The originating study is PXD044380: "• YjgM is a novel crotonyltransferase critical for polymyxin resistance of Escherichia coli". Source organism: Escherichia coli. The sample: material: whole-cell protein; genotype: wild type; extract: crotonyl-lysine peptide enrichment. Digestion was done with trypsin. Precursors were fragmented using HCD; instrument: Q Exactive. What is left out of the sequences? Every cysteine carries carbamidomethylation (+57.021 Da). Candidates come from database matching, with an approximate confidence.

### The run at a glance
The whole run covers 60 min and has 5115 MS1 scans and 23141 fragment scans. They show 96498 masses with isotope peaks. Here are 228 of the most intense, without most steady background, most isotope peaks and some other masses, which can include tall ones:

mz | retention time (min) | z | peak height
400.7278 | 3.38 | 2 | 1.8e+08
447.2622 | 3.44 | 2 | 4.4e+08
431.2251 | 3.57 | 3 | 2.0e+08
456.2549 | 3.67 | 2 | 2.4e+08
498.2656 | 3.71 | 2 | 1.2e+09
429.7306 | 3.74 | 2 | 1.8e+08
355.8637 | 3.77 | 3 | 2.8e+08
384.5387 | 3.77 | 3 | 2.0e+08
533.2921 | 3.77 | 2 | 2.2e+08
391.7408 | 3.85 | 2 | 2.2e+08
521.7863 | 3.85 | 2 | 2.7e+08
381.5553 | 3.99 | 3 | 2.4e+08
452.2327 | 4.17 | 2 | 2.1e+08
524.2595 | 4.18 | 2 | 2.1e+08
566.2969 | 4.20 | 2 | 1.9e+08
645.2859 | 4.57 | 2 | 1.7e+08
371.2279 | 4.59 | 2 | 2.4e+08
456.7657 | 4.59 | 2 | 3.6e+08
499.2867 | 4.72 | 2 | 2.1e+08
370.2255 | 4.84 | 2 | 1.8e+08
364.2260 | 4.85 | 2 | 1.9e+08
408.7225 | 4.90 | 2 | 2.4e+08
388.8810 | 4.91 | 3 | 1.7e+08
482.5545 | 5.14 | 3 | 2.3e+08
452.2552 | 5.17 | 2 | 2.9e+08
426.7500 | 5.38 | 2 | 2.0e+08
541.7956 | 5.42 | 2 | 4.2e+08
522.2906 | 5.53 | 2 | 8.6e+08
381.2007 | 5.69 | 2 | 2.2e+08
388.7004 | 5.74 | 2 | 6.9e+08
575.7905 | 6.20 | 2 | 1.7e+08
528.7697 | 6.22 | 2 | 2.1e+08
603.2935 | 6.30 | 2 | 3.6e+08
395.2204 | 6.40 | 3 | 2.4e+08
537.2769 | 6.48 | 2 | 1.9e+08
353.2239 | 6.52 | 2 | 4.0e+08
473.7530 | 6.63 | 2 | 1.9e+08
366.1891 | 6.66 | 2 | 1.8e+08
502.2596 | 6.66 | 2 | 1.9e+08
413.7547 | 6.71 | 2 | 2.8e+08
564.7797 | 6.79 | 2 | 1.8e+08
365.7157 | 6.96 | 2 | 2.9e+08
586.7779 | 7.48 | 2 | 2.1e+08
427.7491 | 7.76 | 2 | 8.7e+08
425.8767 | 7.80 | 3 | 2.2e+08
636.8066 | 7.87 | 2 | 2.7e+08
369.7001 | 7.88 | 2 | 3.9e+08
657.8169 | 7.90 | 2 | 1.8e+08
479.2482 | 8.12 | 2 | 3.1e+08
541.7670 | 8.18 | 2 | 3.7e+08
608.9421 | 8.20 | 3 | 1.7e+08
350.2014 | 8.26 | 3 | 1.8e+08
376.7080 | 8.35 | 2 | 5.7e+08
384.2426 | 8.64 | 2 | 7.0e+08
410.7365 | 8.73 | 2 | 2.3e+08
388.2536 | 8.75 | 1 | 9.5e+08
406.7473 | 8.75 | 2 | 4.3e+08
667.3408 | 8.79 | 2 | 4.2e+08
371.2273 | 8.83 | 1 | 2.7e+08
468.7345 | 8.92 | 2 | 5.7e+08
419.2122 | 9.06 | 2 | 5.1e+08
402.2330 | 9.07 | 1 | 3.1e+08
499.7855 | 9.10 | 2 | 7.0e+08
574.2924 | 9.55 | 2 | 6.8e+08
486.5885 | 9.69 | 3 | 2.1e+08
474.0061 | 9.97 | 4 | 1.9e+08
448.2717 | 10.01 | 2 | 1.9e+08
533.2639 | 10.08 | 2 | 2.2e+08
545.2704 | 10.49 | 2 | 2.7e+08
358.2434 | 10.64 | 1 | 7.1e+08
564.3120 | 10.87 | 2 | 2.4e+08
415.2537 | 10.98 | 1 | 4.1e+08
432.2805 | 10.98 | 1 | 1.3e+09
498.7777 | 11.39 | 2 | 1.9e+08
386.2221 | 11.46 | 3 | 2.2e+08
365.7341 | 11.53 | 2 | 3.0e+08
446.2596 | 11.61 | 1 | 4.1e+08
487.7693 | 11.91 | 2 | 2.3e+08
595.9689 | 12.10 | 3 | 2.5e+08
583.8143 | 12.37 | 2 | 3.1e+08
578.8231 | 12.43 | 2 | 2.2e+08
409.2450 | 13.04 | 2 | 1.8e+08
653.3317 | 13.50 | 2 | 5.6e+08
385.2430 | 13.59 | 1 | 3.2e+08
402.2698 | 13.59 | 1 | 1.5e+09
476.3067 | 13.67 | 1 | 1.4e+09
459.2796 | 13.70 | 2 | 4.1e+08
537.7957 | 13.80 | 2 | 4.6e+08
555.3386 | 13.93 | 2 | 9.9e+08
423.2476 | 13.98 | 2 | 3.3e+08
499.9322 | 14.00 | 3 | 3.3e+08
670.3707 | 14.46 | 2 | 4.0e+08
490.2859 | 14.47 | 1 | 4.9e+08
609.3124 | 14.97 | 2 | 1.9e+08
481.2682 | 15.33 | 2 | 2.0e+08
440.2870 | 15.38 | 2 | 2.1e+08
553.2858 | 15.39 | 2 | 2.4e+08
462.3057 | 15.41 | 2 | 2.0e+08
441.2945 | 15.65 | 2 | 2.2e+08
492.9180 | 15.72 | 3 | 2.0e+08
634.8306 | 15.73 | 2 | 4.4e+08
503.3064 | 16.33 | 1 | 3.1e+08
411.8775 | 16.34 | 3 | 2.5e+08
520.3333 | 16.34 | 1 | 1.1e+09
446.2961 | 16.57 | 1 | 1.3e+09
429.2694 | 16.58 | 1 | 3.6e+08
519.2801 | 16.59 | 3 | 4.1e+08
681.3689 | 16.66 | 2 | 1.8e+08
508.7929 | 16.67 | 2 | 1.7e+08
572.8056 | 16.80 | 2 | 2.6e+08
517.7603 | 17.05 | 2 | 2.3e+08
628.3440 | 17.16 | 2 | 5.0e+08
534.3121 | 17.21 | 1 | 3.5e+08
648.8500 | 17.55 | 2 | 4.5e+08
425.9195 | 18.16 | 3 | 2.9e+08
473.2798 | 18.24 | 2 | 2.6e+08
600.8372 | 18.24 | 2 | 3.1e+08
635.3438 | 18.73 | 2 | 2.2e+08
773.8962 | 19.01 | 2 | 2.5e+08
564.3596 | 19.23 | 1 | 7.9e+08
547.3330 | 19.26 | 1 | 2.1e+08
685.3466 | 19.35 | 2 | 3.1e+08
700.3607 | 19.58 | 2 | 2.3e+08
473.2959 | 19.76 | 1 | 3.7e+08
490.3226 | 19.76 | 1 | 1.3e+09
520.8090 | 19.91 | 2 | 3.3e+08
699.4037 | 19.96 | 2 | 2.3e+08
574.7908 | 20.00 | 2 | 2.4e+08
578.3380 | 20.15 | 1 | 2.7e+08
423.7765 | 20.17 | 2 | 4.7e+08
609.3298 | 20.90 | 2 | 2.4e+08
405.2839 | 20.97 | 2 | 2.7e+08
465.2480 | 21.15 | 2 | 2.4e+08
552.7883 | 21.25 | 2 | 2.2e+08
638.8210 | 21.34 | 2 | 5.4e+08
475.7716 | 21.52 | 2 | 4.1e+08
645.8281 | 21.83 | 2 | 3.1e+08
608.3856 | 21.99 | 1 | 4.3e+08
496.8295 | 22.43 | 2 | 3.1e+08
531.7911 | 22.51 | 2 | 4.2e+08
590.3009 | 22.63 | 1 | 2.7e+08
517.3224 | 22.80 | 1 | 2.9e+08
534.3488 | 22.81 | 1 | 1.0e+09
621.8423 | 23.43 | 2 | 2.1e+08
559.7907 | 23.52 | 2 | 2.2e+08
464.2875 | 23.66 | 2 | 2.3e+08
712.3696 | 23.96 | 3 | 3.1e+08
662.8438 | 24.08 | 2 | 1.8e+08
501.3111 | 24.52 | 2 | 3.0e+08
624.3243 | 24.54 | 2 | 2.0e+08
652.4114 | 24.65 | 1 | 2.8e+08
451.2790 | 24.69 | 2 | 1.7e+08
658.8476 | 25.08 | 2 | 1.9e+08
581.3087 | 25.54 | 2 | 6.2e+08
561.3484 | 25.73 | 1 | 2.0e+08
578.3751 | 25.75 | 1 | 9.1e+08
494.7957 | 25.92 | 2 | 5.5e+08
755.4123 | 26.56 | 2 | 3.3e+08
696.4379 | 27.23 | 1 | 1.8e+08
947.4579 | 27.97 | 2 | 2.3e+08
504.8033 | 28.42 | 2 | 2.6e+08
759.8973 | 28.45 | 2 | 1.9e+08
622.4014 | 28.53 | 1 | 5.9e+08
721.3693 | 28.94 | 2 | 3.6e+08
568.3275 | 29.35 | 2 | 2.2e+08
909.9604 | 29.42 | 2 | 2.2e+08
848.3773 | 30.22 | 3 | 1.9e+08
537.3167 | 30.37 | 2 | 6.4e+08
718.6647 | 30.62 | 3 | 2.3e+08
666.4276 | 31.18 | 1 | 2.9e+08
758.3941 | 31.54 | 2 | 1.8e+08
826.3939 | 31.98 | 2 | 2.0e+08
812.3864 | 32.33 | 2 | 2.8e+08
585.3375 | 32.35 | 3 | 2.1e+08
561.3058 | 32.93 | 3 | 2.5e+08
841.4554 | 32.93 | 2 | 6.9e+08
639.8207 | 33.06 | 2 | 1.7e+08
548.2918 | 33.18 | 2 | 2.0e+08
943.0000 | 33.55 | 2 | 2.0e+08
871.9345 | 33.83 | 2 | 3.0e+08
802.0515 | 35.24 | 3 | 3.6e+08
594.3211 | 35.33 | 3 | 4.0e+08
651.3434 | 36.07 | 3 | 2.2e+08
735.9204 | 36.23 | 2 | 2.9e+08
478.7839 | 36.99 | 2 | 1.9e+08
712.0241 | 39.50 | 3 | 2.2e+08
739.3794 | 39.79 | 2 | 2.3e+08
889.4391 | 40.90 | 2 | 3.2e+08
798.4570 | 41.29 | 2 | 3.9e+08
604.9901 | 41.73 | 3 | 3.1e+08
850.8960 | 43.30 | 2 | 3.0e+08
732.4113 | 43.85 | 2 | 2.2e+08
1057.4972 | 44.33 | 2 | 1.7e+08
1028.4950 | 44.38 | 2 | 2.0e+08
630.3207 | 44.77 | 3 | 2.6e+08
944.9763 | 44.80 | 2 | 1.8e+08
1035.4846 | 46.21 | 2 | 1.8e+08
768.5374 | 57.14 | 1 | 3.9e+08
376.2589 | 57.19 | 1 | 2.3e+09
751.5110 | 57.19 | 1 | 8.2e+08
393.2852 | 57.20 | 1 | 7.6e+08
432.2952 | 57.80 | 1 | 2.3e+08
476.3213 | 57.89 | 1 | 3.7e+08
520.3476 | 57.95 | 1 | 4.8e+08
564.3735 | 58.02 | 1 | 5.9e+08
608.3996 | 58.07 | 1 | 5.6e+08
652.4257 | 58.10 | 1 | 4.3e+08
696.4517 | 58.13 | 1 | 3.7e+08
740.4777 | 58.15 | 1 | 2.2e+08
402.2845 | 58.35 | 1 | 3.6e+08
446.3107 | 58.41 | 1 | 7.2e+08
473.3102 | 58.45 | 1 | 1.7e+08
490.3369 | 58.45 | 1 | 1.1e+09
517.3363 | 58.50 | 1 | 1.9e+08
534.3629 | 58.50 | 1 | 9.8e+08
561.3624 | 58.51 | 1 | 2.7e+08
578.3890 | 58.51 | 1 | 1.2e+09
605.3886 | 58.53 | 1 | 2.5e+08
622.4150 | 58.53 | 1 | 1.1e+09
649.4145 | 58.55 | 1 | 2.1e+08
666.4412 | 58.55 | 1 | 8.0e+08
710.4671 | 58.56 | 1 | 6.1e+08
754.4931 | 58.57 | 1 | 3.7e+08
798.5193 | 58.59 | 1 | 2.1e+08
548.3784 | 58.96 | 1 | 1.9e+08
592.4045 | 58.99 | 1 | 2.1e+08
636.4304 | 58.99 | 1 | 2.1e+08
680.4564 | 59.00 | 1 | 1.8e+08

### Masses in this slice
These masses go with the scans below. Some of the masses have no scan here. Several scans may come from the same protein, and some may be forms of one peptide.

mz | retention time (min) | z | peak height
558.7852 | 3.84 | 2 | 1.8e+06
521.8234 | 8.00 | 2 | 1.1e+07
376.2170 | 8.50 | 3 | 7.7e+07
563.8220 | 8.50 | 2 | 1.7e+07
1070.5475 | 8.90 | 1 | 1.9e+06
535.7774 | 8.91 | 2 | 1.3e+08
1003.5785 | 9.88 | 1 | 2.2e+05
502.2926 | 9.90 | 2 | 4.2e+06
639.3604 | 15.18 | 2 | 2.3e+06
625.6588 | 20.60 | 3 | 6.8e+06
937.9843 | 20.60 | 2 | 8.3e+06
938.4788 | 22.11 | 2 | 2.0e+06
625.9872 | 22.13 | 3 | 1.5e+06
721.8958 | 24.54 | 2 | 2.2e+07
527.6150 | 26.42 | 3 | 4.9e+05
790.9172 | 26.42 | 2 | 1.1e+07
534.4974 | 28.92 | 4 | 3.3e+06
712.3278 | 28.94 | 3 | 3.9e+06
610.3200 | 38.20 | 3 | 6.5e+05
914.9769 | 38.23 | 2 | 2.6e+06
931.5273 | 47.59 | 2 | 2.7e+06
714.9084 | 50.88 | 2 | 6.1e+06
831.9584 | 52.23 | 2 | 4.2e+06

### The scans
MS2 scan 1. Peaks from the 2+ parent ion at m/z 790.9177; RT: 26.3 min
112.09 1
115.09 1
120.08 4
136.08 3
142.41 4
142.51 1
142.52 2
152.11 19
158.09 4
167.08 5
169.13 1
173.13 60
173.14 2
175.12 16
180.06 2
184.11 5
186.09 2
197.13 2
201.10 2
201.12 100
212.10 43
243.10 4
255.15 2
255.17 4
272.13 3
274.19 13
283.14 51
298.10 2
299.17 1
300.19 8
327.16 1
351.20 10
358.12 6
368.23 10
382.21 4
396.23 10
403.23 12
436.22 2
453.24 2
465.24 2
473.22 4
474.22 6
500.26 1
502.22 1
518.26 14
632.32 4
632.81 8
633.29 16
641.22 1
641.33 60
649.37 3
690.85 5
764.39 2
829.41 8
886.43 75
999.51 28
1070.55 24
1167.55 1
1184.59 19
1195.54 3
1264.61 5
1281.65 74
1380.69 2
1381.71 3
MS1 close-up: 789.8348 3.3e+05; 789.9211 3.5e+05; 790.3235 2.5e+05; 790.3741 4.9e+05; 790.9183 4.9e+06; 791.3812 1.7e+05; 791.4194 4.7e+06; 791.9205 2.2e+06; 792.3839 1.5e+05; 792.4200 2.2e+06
Assignment: SIVPNALGK[Crotonyl]DDEVR (probable)
From: Formate acetyltransferase 1 (pflB, P09373)
Fragment ions: immonium R-NH3 112.09, y1-NH3 158.09, internal VP-CO 169.13, a2 173.13, y1 175.12, internal PN-CO 184.11, internal NA 186.09, internal VP 197.13, b2 201.12, internal PN 212.10, y2 274.19, internal PNA 283.14, internal NAL 299.17, b3 300.19, internal VPNA 382.21, internal PNAL 396.23, y3 403.23, internal PNALG 453.24, y8^2 500.26, y4 518.26, y11-H2O^2 632.32, y11-NH3^2 632.81, y5 633.29, y11^2 641.33, internal PNALGK[Crotonyl] 649.37, y12^2 690.85, y6 829.41, y7 886.43, y8 999.51, y9 1070.55, y10 1184.59, y11-NH3 1264.61, y11 1281.65

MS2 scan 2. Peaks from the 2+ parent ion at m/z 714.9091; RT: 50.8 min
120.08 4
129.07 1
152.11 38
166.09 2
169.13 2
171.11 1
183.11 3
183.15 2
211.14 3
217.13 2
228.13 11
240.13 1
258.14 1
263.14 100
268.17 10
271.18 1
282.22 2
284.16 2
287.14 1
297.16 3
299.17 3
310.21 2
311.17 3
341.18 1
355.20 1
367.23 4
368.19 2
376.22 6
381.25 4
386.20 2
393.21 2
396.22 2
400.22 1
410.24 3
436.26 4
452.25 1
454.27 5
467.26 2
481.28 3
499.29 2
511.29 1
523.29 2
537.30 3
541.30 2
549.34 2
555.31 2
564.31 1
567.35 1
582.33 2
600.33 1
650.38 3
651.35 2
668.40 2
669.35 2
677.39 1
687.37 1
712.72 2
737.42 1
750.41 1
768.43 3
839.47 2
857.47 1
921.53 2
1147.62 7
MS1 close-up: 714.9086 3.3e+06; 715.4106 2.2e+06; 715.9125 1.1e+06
Assignment: GAVASLTSVAK[Crotonyl]LPF (probable)
From: Formate acetyltransferase 1 (pflB, P09373) (or a close relative)
Fragment ions: immonium F 120.08, b2 129.07, y1 166.09, internal AV 171.11, internal LP-CO 183.15, internal LP 211.14, b3 228.13, internal VAS-H2O 240.13, internal VAS 258.14, y2 263.14, internal AK[Crotonyl] 268.17, a4 271.18, internal K[Crotonyl]L-CO 282.22, b4 299.17, internal K[Crotonyl]L 310.21, internal VAK[Crotonyl] 367.23, b5-H2O 368.19, y3 376.22, internal AK[Crotonyl]L 381.25, b5 386.20, internal SVAK[Crotonyl] 454.27, b6-H2O 481.28, b6 499.29, y4-NH3 555.31, b7-H2O 582.33, b7 600.33, b8-H2O 669.35, y13-H2O^2 677.39, b8 687.37, b9-H2O 768.43, b10 857.47

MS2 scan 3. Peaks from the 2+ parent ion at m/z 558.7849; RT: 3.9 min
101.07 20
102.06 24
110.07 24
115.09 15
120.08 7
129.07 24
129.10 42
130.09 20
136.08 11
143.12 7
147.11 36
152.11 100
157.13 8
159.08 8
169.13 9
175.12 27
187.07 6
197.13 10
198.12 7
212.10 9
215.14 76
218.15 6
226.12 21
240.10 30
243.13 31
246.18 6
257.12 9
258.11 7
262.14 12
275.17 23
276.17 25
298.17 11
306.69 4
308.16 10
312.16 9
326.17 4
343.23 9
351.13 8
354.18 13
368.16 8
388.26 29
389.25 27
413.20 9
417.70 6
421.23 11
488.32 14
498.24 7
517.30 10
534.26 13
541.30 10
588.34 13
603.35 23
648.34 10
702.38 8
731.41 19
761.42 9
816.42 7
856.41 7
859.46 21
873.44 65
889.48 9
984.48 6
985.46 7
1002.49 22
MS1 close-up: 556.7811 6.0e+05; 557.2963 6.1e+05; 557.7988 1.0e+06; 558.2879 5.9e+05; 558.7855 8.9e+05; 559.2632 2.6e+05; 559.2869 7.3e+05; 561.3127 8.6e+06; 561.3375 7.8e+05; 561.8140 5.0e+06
Assignment: EQQQDVITR (secure)
From: Formate acetyltransferase 1 (pflB, P09373)
Fragment ions: immonium Q 101.07, a1 102.06, y1 175.12, b2-H2O 240.10, b2 258.11, y2 276.17, b3-H2O 368.16, y3 389.25, y7-H2O^2 421.23, y4 488.32, y5 603.35, y6 731.41, y7 859.46
Looks chimeric with: LEGNNAELGAK, 2+, precursor 558.29. Ions: y1 147.11, y2 218.15, b2 243.13, y3 275.17, y4 388.26, y5 517.30, y6 588.34, y7 702.38, y8 816.42, y9 873.44, y10 1002.49

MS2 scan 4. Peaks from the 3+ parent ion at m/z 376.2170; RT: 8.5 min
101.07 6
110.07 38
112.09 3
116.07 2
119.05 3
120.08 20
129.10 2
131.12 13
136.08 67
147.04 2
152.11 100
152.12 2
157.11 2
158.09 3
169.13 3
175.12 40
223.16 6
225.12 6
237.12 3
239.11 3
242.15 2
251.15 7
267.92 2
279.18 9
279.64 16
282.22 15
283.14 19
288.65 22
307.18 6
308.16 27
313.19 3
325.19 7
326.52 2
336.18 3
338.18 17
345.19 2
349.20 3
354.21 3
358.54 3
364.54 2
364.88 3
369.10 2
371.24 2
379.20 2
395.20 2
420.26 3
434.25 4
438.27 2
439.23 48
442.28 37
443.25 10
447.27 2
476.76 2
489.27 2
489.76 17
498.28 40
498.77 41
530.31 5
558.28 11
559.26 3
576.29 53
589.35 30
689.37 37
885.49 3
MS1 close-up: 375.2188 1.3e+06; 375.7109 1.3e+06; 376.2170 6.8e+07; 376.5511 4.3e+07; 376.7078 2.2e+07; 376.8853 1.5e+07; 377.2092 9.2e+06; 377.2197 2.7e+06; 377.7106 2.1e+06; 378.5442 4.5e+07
Assignment: IQK[Crotonyl]LHTYR (secure)
From: Formate acetyltransferase 1 (pflB, P09373)
Fragment ions: immonium Q 101.07, immonium H 110.07, immonium R-NH3 112.09, immonium Y 136.08, y1-H2O 157.11, y1-NH3 158.09, y1 175.12, internal LH-CO 223.16, b2-NH3 225.12, internal HT 239.11, b2 242.15, internal LH 251.15, y4-H2O^2 279.64, y4^2 288.65, internal QK[Crotonyl] 325.19, y5-H2O^2 336.18, y2 338.18, y5^2 345.19, b3-H2O 420.26, y6-H2O^2 434.25, b3 438.27, y3 439.23, y6^2 443.25, internal K[Crotonyl]LH 447.27, b7^2 476.76, y7-H2O^2 498.28, y7-NH3^2 498.77, y4-H2O 558.28, y4-NH3 559.26, y4 576.29, y5 689.37, y6 885.49

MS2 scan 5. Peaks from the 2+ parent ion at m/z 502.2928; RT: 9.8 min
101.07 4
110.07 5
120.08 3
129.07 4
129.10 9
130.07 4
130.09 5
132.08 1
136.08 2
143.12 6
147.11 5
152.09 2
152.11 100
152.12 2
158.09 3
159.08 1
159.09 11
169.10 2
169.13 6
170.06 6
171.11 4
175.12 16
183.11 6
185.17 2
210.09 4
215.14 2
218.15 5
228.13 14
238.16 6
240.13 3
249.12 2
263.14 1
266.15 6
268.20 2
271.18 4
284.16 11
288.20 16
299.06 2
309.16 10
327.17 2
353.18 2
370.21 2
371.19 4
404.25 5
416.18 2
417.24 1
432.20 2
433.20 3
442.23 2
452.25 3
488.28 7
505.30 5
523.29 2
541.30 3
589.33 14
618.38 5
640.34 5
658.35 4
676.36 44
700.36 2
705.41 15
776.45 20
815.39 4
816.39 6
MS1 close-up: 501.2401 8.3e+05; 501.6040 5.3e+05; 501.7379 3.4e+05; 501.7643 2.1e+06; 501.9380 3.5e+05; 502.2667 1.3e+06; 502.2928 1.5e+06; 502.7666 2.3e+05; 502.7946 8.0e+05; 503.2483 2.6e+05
Assignment: GAVASLTSVAK (secure)
From: Formate acetyltransferase 1 (pflB, P09373) (or a close relative)
Fragment ions: a2 101.07, b2 129.07, y1-H2O 129.10, y1-NH3 130.09, y1 147.11, y2 218.15, b3 228.13, y4 404.25, y5 505.30, y6 618.38, y7 705.41, y8 776.45

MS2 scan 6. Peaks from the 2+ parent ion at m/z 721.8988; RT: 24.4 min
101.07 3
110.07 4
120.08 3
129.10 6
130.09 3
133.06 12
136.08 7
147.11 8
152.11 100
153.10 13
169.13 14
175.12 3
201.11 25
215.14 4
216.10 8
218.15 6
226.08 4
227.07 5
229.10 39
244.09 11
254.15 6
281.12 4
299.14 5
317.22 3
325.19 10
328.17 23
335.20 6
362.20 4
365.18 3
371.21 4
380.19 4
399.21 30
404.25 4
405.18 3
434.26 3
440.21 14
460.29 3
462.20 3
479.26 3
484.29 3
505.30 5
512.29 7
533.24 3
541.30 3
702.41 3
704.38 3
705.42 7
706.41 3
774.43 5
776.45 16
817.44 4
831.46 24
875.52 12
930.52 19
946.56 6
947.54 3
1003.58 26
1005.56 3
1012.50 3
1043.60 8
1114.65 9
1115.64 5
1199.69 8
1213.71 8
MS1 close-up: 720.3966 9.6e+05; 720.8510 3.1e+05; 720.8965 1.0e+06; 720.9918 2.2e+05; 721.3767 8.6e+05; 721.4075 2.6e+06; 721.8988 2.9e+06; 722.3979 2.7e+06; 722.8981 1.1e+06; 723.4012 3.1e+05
Relative to scan 5, the neutral mass is about 439.21 Da heavier. Shared peaks include that scan's y1, y2, y4, y5, y7 and y8.
Assignment: DQK[Crotonyl]GAVASLTSVAK (secure)
From: Formate acetyltransferase 1 (pflB, P09373)
Fragment ions: immonium Q 101.07, y1-H2O 129.10, y1-NH3 130.09, y1 147.11, a2 216.10, y2 218.15, b2-H2O 226.08, b2-NH3 227.07, b2 244.09, y3 317.22, internal K[Crotonyl]GA 325.19, y4 404.25, b3 440.21, y5 505.30, y7 705.42, y8 776.45, y9 875.52, y10 946.56, y11 1003.58, y12 1199.69

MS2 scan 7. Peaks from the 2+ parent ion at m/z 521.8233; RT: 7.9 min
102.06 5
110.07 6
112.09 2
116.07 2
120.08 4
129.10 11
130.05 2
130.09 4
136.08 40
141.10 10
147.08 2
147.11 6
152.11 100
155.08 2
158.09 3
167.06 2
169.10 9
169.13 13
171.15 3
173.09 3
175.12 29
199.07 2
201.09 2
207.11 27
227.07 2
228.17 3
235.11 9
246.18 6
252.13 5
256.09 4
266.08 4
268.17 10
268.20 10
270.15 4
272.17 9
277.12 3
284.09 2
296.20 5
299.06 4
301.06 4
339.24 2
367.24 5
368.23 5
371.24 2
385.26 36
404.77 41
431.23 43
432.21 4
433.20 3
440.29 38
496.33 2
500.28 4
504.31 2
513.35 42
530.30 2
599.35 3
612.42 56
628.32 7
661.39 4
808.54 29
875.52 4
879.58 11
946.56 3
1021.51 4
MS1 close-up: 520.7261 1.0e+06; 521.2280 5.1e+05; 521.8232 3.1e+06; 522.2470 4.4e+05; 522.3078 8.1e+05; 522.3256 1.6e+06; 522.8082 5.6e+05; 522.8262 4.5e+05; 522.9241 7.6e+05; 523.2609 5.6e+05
Assignment: YAK[Crotonyl]VKPIR (secure)
From: Formate acetyltransferase 1 (pflB, P09373)
Fragment ions: immonium R-NH3 112.09, immonium Y 136.08, y1-NH3 158.09, y1 175.12, a2 207.11, internal VK 228.17, b2 235.11, internal AK[Crotonyl] 268.17, internal K[Crotonyl]V-CO 268.20, internal K[Crotonyl]V 296.20, internal KPI 339.24, internal AK[Crotonyl]V 367.24, y3-NH3 368.23, y3 385.26, y6^2 404.77, b3 431.23, y7^2 440.29, y4-NH3 496.33, y4 513.35, b4 530.30, y5 612.42, y6 808.54, y7 879.58

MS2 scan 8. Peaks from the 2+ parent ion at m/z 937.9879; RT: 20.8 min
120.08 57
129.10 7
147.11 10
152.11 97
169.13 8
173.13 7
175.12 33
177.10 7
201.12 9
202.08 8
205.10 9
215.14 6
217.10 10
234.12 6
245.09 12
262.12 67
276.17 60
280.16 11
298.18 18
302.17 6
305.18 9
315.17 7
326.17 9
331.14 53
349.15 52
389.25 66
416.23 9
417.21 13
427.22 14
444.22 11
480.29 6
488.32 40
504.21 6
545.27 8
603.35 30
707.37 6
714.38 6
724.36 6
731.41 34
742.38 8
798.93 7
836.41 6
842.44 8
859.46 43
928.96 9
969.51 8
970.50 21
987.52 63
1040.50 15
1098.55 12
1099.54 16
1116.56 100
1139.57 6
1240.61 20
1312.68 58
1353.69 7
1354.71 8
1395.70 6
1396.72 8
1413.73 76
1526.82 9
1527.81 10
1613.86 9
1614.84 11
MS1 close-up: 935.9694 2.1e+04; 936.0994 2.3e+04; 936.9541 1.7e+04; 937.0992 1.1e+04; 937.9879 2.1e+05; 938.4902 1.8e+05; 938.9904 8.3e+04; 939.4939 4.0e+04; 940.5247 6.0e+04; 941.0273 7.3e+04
Compared with scan 3, the neutral mass is about 758.41 Da heavier. The peaks in common include that scan's y1, y2, y3, y4, y5, y6 and y7.
Assignment: FNSLTK[Crotonyl]EQQQDVITR (secure)
From: Formate acetyltransferase 1 (pflB, P09373)
Fragment ions: immonium F 120.08, internal SL-CO 173.13, y1 175.12, internal SL 201.12, internal NS 202.08, internal LT 215.14, a2 234.12, b2-NH3 245.09, b2 262.12, y2 276.17, internal TK[Crotonyl]-H2O 280.16, internal TK[Crotonyl] 298.18, internal SLT 302.17, internal NSL 315.17, internal K[Crotonyl]E 326.17, b3-H2O 331.14, b3 349.15, y3 389.25, internal TK[Crotonyl]E 427.22, b4-H2O 444.22, y4 488.32, b5-H2O 545.27, y5 603.35, y11^2 707.37, y6-NH3 714.38, y6 731.41, b6-NH3 742.38, y7-NH3 842.44, y7 859.46, y8-H2O 969.51, y8-NH3 970.50, y8 987.52, y9-H2O 1098.55, y9-NH3 1099.54, y9 1116.56, y10 1312.68, y11-NH3 1396.72, y11 1413.73, y12 1526.82, y12+i 1527.81, y13 1613.86

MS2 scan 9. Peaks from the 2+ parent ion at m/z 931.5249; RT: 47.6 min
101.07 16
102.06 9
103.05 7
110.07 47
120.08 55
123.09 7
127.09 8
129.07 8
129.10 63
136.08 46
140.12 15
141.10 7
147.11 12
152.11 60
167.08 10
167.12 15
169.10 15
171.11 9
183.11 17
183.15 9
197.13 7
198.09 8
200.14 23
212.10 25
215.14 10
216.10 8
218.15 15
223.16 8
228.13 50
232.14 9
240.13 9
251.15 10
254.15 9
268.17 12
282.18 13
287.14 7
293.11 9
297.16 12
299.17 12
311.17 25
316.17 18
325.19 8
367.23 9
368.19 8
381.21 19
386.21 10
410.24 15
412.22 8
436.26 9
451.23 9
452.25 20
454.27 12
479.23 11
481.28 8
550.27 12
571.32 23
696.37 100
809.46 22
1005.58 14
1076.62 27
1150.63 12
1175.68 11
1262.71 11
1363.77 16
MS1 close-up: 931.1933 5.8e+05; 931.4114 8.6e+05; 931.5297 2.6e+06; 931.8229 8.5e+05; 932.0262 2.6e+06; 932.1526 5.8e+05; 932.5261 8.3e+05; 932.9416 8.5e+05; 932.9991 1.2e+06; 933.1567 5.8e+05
Relative to scan 2, this peptide measures about 433.23 Da heavier. Recurring here: that scan's b2, b3, b4 and b5. Shifted by that mass: that scan's y2 to 696.37 (y6 here), y3 to 809.46 (y7 here).
Assignment: GAVASLTSVAK[Crotonyl]LPFAYAK (secure)
From: Formate acetyltransferase 1 (pflB, P09373)
Fragment ions: a2 101.07, immonium F 120.08, b2 129.07, y1-H2O 129.10, immonium Y 136.08, y1 147.11, internal AV 171.11, internal LT-H2O 197.13, a3 200.14, internal LT 215.14, y2 218.15, b3 228.13, internal AK[Crotonyl] 268.17, b4 299.17, internal PFA 316.17, internal VAK[Crotonyl] 367.23, b5-H2O 368.19, y3 381.21, b5 386.21, y4 452.25, internal SVAK[Crotonyl] 454.27, internal PFAY 479.23, b6-H2O 481.28, internal PFAYA 550.27, y6 696.37, y7 809.46, y8 1005.58, y9 1076.62, y10 1175.68, y11 1262.71, y12 1363.77

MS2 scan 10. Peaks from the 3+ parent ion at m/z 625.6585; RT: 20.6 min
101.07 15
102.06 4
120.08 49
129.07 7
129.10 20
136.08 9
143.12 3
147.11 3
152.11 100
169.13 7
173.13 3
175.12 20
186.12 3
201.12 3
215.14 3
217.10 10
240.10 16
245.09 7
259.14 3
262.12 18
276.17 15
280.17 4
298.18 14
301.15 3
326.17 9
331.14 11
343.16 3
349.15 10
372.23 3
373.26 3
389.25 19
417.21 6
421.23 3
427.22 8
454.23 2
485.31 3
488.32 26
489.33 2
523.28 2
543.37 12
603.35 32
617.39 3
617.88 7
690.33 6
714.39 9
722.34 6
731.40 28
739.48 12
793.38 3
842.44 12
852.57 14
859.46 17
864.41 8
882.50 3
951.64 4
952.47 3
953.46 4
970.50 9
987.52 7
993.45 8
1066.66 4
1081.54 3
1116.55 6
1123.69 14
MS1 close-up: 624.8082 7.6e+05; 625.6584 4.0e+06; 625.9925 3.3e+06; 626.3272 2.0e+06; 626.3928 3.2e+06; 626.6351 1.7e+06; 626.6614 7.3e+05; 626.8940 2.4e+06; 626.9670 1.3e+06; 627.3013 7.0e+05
The same neutral mass as scan 8, in a different charge state and at about the same time. The peaks in common include scan 8's y2, y3, y4, y5, y6, y7, y8 and y9.
Assignment: FNSLTK[Crotonyl]EQQQDVITR (secure)
From: Formate acetyltransferase 1 (pflB, P09373)
Fragment ions: immonium Q 101.07, immonium E 102.06, immonium F 120.08, internal SL-CO 173.13, y1 175.12, y3-H2O^2 186.12, internal SL 201.12, internal LT 215.14, b2-NH3 245.09, y2-NH3 259.14, b2 262.12, y2 276.17, internal TK[Crotonyl]-H2O 280.17, internal TK[Crotonyl] 298.18, internal K[Crotonyl]E 326.17, b3-H2O 331.14, internal QDV 343.16, b3 349.15, y3-NH3 372.23, y3 389.25, y7-H2O^2 421.23, y4 488.32, y5 603.35, y6-NH3 714.39, y6 731.40, y7-NH3 842.44, y7 859.46, y8-NH3 970.50, y8 987.52, y9 1116.55

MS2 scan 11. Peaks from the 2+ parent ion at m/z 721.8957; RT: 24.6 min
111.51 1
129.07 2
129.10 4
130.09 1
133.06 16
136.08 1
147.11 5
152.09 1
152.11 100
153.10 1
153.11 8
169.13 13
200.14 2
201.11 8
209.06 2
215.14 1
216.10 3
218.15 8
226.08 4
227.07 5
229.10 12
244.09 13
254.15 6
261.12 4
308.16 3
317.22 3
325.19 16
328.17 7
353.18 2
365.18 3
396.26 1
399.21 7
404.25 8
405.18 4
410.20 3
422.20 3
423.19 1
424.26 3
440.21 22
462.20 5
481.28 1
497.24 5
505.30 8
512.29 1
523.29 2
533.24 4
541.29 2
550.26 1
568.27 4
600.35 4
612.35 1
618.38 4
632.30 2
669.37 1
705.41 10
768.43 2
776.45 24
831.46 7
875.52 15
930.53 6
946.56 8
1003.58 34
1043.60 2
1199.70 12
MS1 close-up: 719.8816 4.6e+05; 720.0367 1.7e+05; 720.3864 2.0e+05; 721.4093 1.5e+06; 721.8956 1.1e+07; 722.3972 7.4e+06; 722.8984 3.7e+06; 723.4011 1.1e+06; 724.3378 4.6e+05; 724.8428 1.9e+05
The same precursor as scan 6 and at about the same time. Recurring here: scan 6's y4, y5, y7, y8, y9, y10, y11 and y12.
Assignment: DQK[Crotonyl]GAVASLTSVAK (secure)
From: Formate acetyltransferase 1 (pflB, P09373)
Fragment ions: internal GA 129.07, y1-H2O 129.10, y1-NH3 130.09, y1 147.11, y2-H2O 200.14, internal LT 215.14, a2 216.10, y2 218.15, b2-H2O 226.08, b2-NH3 227.07, b2 244.09, internal K[Crotonyl]G 254.15, y3 317.22, internal QK[Crotonyl] 325.19, y4 404.25, b3-H2O 422.20, b3-NH3 423.19, internal K[Crotonyl]GAV 424.26, b3 440.21, b4 497.24, y5 505.30, b5-H2O 550.26, b5 568.27, y12^2 600.35, y6 618.38, y7 705.41, y8 776.45, y9 875.52, y10 946.56, y11 1003.58, y12 1199.70

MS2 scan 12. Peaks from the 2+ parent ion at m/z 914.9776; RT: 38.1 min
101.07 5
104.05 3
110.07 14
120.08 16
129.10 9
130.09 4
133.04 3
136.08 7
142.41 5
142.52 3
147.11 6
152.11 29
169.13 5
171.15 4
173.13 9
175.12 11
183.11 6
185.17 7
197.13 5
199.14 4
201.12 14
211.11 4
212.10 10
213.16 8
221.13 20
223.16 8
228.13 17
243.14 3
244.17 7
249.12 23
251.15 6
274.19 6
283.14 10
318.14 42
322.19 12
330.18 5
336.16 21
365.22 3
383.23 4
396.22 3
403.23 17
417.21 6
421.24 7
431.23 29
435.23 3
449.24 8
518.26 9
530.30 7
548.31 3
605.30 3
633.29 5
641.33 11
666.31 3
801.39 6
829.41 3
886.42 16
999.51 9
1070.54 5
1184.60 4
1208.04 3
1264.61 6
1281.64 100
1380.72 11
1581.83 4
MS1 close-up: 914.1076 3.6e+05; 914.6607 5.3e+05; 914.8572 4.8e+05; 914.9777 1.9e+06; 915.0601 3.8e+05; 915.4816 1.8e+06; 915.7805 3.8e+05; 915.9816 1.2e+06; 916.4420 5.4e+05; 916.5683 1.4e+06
Compared with scan 1, the neutral mass is about 248.12 Da heavier. Shared peaks include that scan's y5, y6, y7, y8, y9, y10, y11 and y11^2. Shifted by that mass: that scan's b2 to 449.24 (b4 here), b3 to 548.31 (b5 here).
Assignment: TFSIVPNALGK[Crotonyl]DDEVR (probable)
From: Formate acetyltransferase 1 (pflB, P09373)
Fragment ions: immonium F 120.08, internal VP-CO 169.13, internal SI-CO 173.13, y1 175.12, internal SI-H2O 183.11, internal IV-CO 185.17, internal VP 197.13, internal SI 201.12, internal PN 212.10, internal IV 213.16, a2 221.13, b2 249.12, y2 274.19, internal PNA 283.14, b3-H2O 318.14, b3 336.16, y3 403.23, a4 421.24, b4-H2O 431.23, b4 449.24, y4 518.26, b5-H2O 530.30, b5 548.31, y5 633.29, y11^2 641.33, y6 829.41, y7 886.42, y8 999.51, y9 1070.54, y10 1184.60, y11-NH3 1264.61, y11 1281.64, y12 1380.72

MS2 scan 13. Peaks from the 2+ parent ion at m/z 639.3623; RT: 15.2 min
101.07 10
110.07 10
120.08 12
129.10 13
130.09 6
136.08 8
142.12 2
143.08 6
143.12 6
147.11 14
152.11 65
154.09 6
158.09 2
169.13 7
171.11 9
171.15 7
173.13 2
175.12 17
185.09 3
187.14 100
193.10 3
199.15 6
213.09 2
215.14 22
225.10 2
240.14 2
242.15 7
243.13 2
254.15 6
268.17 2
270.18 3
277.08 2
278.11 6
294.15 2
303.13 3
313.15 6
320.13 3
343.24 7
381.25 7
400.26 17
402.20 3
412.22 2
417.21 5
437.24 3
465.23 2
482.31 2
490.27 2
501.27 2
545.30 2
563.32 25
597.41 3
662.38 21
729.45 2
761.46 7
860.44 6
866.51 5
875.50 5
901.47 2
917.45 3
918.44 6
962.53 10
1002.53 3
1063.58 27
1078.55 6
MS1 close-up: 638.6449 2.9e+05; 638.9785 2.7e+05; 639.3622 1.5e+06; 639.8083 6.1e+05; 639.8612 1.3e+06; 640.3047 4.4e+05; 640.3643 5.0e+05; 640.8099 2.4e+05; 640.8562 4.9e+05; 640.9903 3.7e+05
Assignment: TITSNVVYGK[Crotonyl]K (probable)
From: Formate acetyltransferase 1 (pflB, P09373)
Fragment ions: y1-H2O 129.10, y1-NH3 130.09, immonium Y 136.08, y1 147.11, internal VV-CO 171.15, a2 187.14, internal VV 199.15, b2 215.14, internal GK[Crotonyl] 254.15, internal TSN 303.13, y2 343.24, y3 400.26, internal TSNV 402.20, internal YGK[Crotonyl] 417.21, y4 563.32, y5 662.38, y6 761.46, b8-H2O 860.44, y7 875.50, y8 962.53, y9 1063.58

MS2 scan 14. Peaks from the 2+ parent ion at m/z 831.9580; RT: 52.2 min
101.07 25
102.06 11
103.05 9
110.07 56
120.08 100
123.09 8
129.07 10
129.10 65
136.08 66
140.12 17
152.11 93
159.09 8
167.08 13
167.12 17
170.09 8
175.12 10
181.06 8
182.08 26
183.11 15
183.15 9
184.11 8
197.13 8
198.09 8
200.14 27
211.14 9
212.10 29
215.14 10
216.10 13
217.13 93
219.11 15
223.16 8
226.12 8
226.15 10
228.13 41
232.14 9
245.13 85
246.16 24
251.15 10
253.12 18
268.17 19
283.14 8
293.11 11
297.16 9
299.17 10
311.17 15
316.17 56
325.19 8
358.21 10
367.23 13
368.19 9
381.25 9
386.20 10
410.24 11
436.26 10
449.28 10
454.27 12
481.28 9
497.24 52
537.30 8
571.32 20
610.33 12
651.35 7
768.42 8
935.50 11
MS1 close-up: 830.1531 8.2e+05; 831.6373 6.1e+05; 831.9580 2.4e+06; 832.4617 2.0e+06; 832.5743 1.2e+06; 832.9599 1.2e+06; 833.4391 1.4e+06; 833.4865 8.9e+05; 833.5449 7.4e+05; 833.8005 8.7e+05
Compared with scan 9, this peptide measures about 199.13 Da lighter. Shared peaks include scan 9's b2, b3, b4 and b5. Shifted by that mass: scan 9's y3 to 182.08 (y1 here), y4 to 253.12 (y2 here), y6 to 497.24 (y4 here), y7 to 610.33 (y5 here).
Assignment: GAVASLTSVAK[Crotonyl]LPFAY (probable)
From: Formate acetyltransferase 1 (pflB, P09373)
Fragment ions: a2 101.07, immonium F 120.08, b2 129.07, immonium Y 136.08, y1 182.08, a3 200.14, b3 228.13, y2 253.12, b4 299.17, internal PFA 316.17, internal LPF 358.21, internal VAK[Crotonyl] 367.23, b5-H2O 368.19, internal AK[Crotonyl]L 381.25, b5 386.20, internal SVAK[Crotonyl] 454.27, b6-H2O 481.28, y4 497.24, y5 610.33

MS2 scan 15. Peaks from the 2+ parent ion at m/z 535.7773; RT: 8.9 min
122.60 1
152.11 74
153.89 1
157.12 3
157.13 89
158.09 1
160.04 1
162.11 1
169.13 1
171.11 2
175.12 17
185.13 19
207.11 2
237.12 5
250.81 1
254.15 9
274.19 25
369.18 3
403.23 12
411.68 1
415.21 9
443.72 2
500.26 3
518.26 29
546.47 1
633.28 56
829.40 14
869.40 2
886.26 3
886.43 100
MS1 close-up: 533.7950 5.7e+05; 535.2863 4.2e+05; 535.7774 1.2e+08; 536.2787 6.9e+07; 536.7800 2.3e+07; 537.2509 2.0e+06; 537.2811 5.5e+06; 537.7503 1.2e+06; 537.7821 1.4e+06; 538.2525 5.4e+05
Against scan 1, this peptide measures about 510.28 Da lighter. The peaks in common include that scan's y1, y2, y3, y4, y5, y6, y7 and y8^2.
Assignment: ALGK[Crotonyl]DDEVR (probable)
From: Formate acetyltransferase 1 (pflB, P09373)
Fragment ions: a2 157.13, y1-NH3 158.09, internal LG 171.11, y1 175.12, b2 185.13, internal GK[Crotonyl] 254.15, y2 274.19, internal GK[Crotonyl]D 369.18, y3 403.23, y6^2 415.21, y7^2 443.72, y8^2 500.26, y4 518.26, y5 633.28, y6 829.40, y7-NH3 869.40, y7 886.43

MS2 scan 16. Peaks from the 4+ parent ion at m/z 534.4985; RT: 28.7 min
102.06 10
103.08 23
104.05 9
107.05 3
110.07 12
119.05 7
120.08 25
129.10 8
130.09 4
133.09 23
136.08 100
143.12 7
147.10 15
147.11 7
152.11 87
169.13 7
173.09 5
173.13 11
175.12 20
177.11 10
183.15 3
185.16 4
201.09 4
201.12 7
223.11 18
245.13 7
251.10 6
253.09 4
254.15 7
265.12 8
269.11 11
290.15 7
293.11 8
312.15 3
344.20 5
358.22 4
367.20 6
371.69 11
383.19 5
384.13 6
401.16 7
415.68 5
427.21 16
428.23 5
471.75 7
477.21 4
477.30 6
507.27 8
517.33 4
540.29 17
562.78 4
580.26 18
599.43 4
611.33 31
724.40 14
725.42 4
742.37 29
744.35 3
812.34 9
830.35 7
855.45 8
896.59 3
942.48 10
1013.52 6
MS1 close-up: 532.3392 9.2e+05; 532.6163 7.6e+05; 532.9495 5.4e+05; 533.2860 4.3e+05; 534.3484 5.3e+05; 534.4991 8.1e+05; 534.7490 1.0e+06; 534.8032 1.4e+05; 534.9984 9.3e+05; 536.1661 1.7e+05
Assignment: MHDK[Crotonyl]YSYEASLMALHDR (probable)
From: Formate acetyltransferase 1 (pflB, P09373) (or a close relative)
Fragment ions: immonium E 102.06, immonium M 104.05, immonium H 110.07, immonium Y 136.08, internal EA-CO 173.09, internal SL-CO 173.13, y1 175.12, internal EA 201.09, internal SL 201.12, internal YS-CO 223.11, internal YS 251.10, internal HD 253.09, internal YE-CO 265.12, b2 269.11, y2 290.15, internal YE 293.11, internal DK[Crotonyl] 312.15, y6^2 371.69, b3 384.13, b6^2 415.68, y3 427.21, y7^2 428.23, y8^2 471.75, y9^2 507.27, y4 540.29, y10-H2O^2 562.78, b4 580.26, y5 611.33, y6 742.37, b6-H2O 812.34, b6 830.35, y7 855.45, y8 942.48, y9 1013.52

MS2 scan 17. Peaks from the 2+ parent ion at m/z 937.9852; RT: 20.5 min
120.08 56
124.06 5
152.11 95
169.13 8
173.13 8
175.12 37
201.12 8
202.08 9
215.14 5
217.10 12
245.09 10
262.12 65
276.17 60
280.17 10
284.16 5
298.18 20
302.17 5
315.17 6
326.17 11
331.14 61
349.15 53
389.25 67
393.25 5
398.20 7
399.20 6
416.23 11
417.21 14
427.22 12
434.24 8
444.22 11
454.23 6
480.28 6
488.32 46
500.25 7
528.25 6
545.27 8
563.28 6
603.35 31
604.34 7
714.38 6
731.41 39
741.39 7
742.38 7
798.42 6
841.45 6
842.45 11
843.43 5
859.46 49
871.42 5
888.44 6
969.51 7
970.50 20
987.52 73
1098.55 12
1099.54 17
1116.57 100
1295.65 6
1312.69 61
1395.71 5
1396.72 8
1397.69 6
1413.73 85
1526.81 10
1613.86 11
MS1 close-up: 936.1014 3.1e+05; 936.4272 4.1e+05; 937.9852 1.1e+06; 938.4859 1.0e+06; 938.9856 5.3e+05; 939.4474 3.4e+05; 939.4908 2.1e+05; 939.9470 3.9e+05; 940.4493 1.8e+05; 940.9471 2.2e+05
Same neutral mass as scan 10, at another charge and at about the same time. Shared peaks include that scan's y2, y3, y4, y5, y6, y7, y8 and y9.
Assignment: FNSLTK[Crotonyl]EQQQDVITR (secure)
From: Formate acetyltransferase 1 (pflB, P09373)
Fragment ions: immonium F 120.08, internal SL-CO 173.13, y1 175.12, internal SL 201.12, internal NS 202.08, internal LT 215.14, b2-NH3 245.09, b2 262.12, y2 276.17, internal TK[Crotonyl]-H2O 280.17, internal SLT-H2O 284.16, internal TK[Crotonyl] 298.18, internal SLT 302.17, internal NSL 315.17, internal K[Crotonyl]E 326.17, b3-H2O 331.14, b3 349.15, y3 389.25, internal TK[Crotonyl]E 427.22, b4-H2O 444.22, internal K[Crotonyl]EQ 454.23, y4 488.32, b5-H2O 545.27, b5 563.28, y5 603.35, y6-NH3 714.38, y6 731.41, b6-H2O 741.39, b6-NH3 742.38, y13-H2O^2 798.42, y7-H2O 841.45, y7 859.46, b7-NH3 871.42, y8-H2O 969.51, y8-NH3 970.50, y8 987.52, y9-H2O 1098.55, y9-NH3 1099.54, y9 1116.57, y10-NH3 1295.65, y10 1312.69, y11-NH3 1396.72, y11 1413.73, y12 1526.81, y13 1613.86

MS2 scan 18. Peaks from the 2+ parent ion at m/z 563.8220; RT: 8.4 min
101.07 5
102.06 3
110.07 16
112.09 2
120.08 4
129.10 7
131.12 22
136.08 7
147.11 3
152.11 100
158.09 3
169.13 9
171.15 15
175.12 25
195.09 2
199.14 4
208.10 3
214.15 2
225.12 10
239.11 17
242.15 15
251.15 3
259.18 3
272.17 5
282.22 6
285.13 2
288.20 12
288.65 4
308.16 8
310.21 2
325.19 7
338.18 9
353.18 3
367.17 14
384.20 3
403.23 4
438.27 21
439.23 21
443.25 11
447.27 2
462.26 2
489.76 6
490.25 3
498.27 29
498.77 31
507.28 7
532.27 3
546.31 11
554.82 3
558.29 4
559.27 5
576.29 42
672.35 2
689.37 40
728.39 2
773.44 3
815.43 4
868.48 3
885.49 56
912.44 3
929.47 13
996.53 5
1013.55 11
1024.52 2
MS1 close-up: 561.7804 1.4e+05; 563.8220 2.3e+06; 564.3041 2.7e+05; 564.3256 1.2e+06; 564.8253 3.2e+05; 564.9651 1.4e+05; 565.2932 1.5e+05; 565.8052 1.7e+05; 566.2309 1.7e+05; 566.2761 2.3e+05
The same neutral mass as scan 4, at another charge and at about the same time. Shared peaks include that scan's y1, y2, y3, y4, y4^2, y5, y6 and y6^2.
Assignment: IQK[Crotonyl]LHTYR (secure)
From: Formate acetyltransferase 1 (pflB, P09373)
Fragment ions: immonium Q 101.07, immonium H 110.07, immonium R-NH3 112.09, immonium Y 136.08, y1-NH3 158.09, y1 175.12, a2 214.15, b2-NH3 225.12, internal HT 239.11, b2 242.15, internal LH 251.15, internal K[Crotonyl]L-CO 282.22, y4^2 288.65, internal K[Crotonyl]L 310.21, internal QK[Crotonyl] 325.19, y2 338.18, b3 438.27, y3 439.23, y6^2 443.25, internal K[Crotonyl]LH 447.27, y7-H2O^2 498.27, y7-NH3^2 498.77, y7^2 507.28, precursor-H2O^2 554.82, y4 576.29, y5-NH3 672.35, y5 689.37, y6 885.49, y7-NH3 996.53, y7 1013.55

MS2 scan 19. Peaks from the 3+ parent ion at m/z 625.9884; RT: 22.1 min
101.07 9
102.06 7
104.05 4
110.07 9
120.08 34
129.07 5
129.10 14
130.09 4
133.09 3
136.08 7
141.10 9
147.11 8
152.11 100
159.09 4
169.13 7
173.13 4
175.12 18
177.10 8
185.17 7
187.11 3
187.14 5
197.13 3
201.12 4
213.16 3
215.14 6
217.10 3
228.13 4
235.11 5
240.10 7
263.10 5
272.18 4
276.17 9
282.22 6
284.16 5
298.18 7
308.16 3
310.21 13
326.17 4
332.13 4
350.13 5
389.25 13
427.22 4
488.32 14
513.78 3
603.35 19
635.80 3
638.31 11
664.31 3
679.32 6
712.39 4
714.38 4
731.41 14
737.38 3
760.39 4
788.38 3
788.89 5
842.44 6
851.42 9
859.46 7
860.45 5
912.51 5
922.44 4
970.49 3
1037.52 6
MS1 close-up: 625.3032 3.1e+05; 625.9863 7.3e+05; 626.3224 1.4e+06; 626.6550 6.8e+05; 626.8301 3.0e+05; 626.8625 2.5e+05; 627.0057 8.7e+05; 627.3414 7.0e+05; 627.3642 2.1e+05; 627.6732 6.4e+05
Against scan 8, this peptide measures about 0.98 Da heavier. The peaks in common include that scan's y1, y2, y3, y4, y5, y6 and y7. Shifted by that mass: that scan's b2 to 263.10, b3 to 350.13.
Assignment: FN[Deamidated]SLTK[Crotonyl]EQQQDVITR (probable)
From: Formate acetyltransferase 1 (pflB, P09373)
Fragment ions: immonium Q 101.07, immonium E 102.06, immonium F 120.08, y1 175.12, a2 235.11, b2 263.10, y2 276.17, b3-H2O 332.13, b3 350.13, y3 389.25, internal TK[Crotonyl]E 427.22, y4 488.32, y5 603.35, y6-NH3 714.38, y6 731.41, b6 760.39, y7-NH3 842.44, b14^2 851.42, y7 859.46, y8-NH3 970.49

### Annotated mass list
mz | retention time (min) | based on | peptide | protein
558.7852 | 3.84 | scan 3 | EQQQDVITR | pflB
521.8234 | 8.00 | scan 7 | YAK[Crotonyl]VKPIR | pflB
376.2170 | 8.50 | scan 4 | IQK[Crotonyl]LHTYR | pflB
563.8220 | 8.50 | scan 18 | IQK[Crotonyl]LHTYR | pflB
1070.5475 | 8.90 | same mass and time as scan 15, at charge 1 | ALGK[Crotonyl]DDEVR | pflB
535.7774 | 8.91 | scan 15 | ALGK[Crotonyl]DDEVR | pflB
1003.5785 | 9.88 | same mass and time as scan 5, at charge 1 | GAVASLTSVAK | pflB (or a close relative)
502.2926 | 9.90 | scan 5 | GAVASLTSVAK | pflB (or a close relative)
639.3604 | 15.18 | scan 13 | TITSNVVYGK[Crotonyl]K | pflB
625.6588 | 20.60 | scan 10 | FNSLTK[Crotonyl]EQQQDVITR | pflB
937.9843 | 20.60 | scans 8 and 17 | FNSLTK[Crotonyl]EQQQDVITR | pflB
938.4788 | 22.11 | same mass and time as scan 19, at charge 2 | FN[Deamidated]SLTK[Crotonyl]EQQQDVITR | pflB
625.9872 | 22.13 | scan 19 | FN[Deamidated]SLTK[Crotonyl]EQQQDVITR | pflB
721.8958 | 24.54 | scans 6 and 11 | DQK[Crotonyl]GAVASLTSVAK | pflB
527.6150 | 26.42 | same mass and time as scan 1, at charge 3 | SIVPNALGK[Crotonyl]DDEVR | pflB
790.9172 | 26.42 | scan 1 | SIVPNALGK[Crotonyl]DDEVR | pflB
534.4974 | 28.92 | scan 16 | MHDK[Crotonyl]YSYEASLMALHDR | pflB (or a close relative)
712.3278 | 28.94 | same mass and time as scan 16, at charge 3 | MHDK[Crotonyl]YSYEASLMALHDR | pflB (or a close relative)
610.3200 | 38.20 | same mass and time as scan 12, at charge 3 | TFSIVPNALGK[Crotonyl]DDEVR | pflB
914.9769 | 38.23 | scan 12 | TFSIVPNALGK[Crotonyl]DDEVR | pflB
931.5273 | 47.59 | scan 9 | GAVASLTSVAK[Crotonyl]LPFAYAK | pflB
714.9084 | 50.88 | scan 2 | GAVASLTSVAK[Crotonyl]LPF | pflB (or a close relative)
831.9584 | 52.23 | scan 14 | GAVASLTSVAK[Crotonyl]LPFAY | pflB

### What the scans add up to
- Scans 1, 2, 3, 4, 5, 6, 7, 8, 9, 10, 11, 12, 13, 14, 15, 16, 17, 18 and 19: 14 peptides of Formate acetyltransferase 1 (pflB, P09373). These scans cover residues 501-517, 542-549, 589-596, 606-616, 641-661, 667-682 and 740-754 of its 760 residues. 3 of the peptides could also come from a close relative.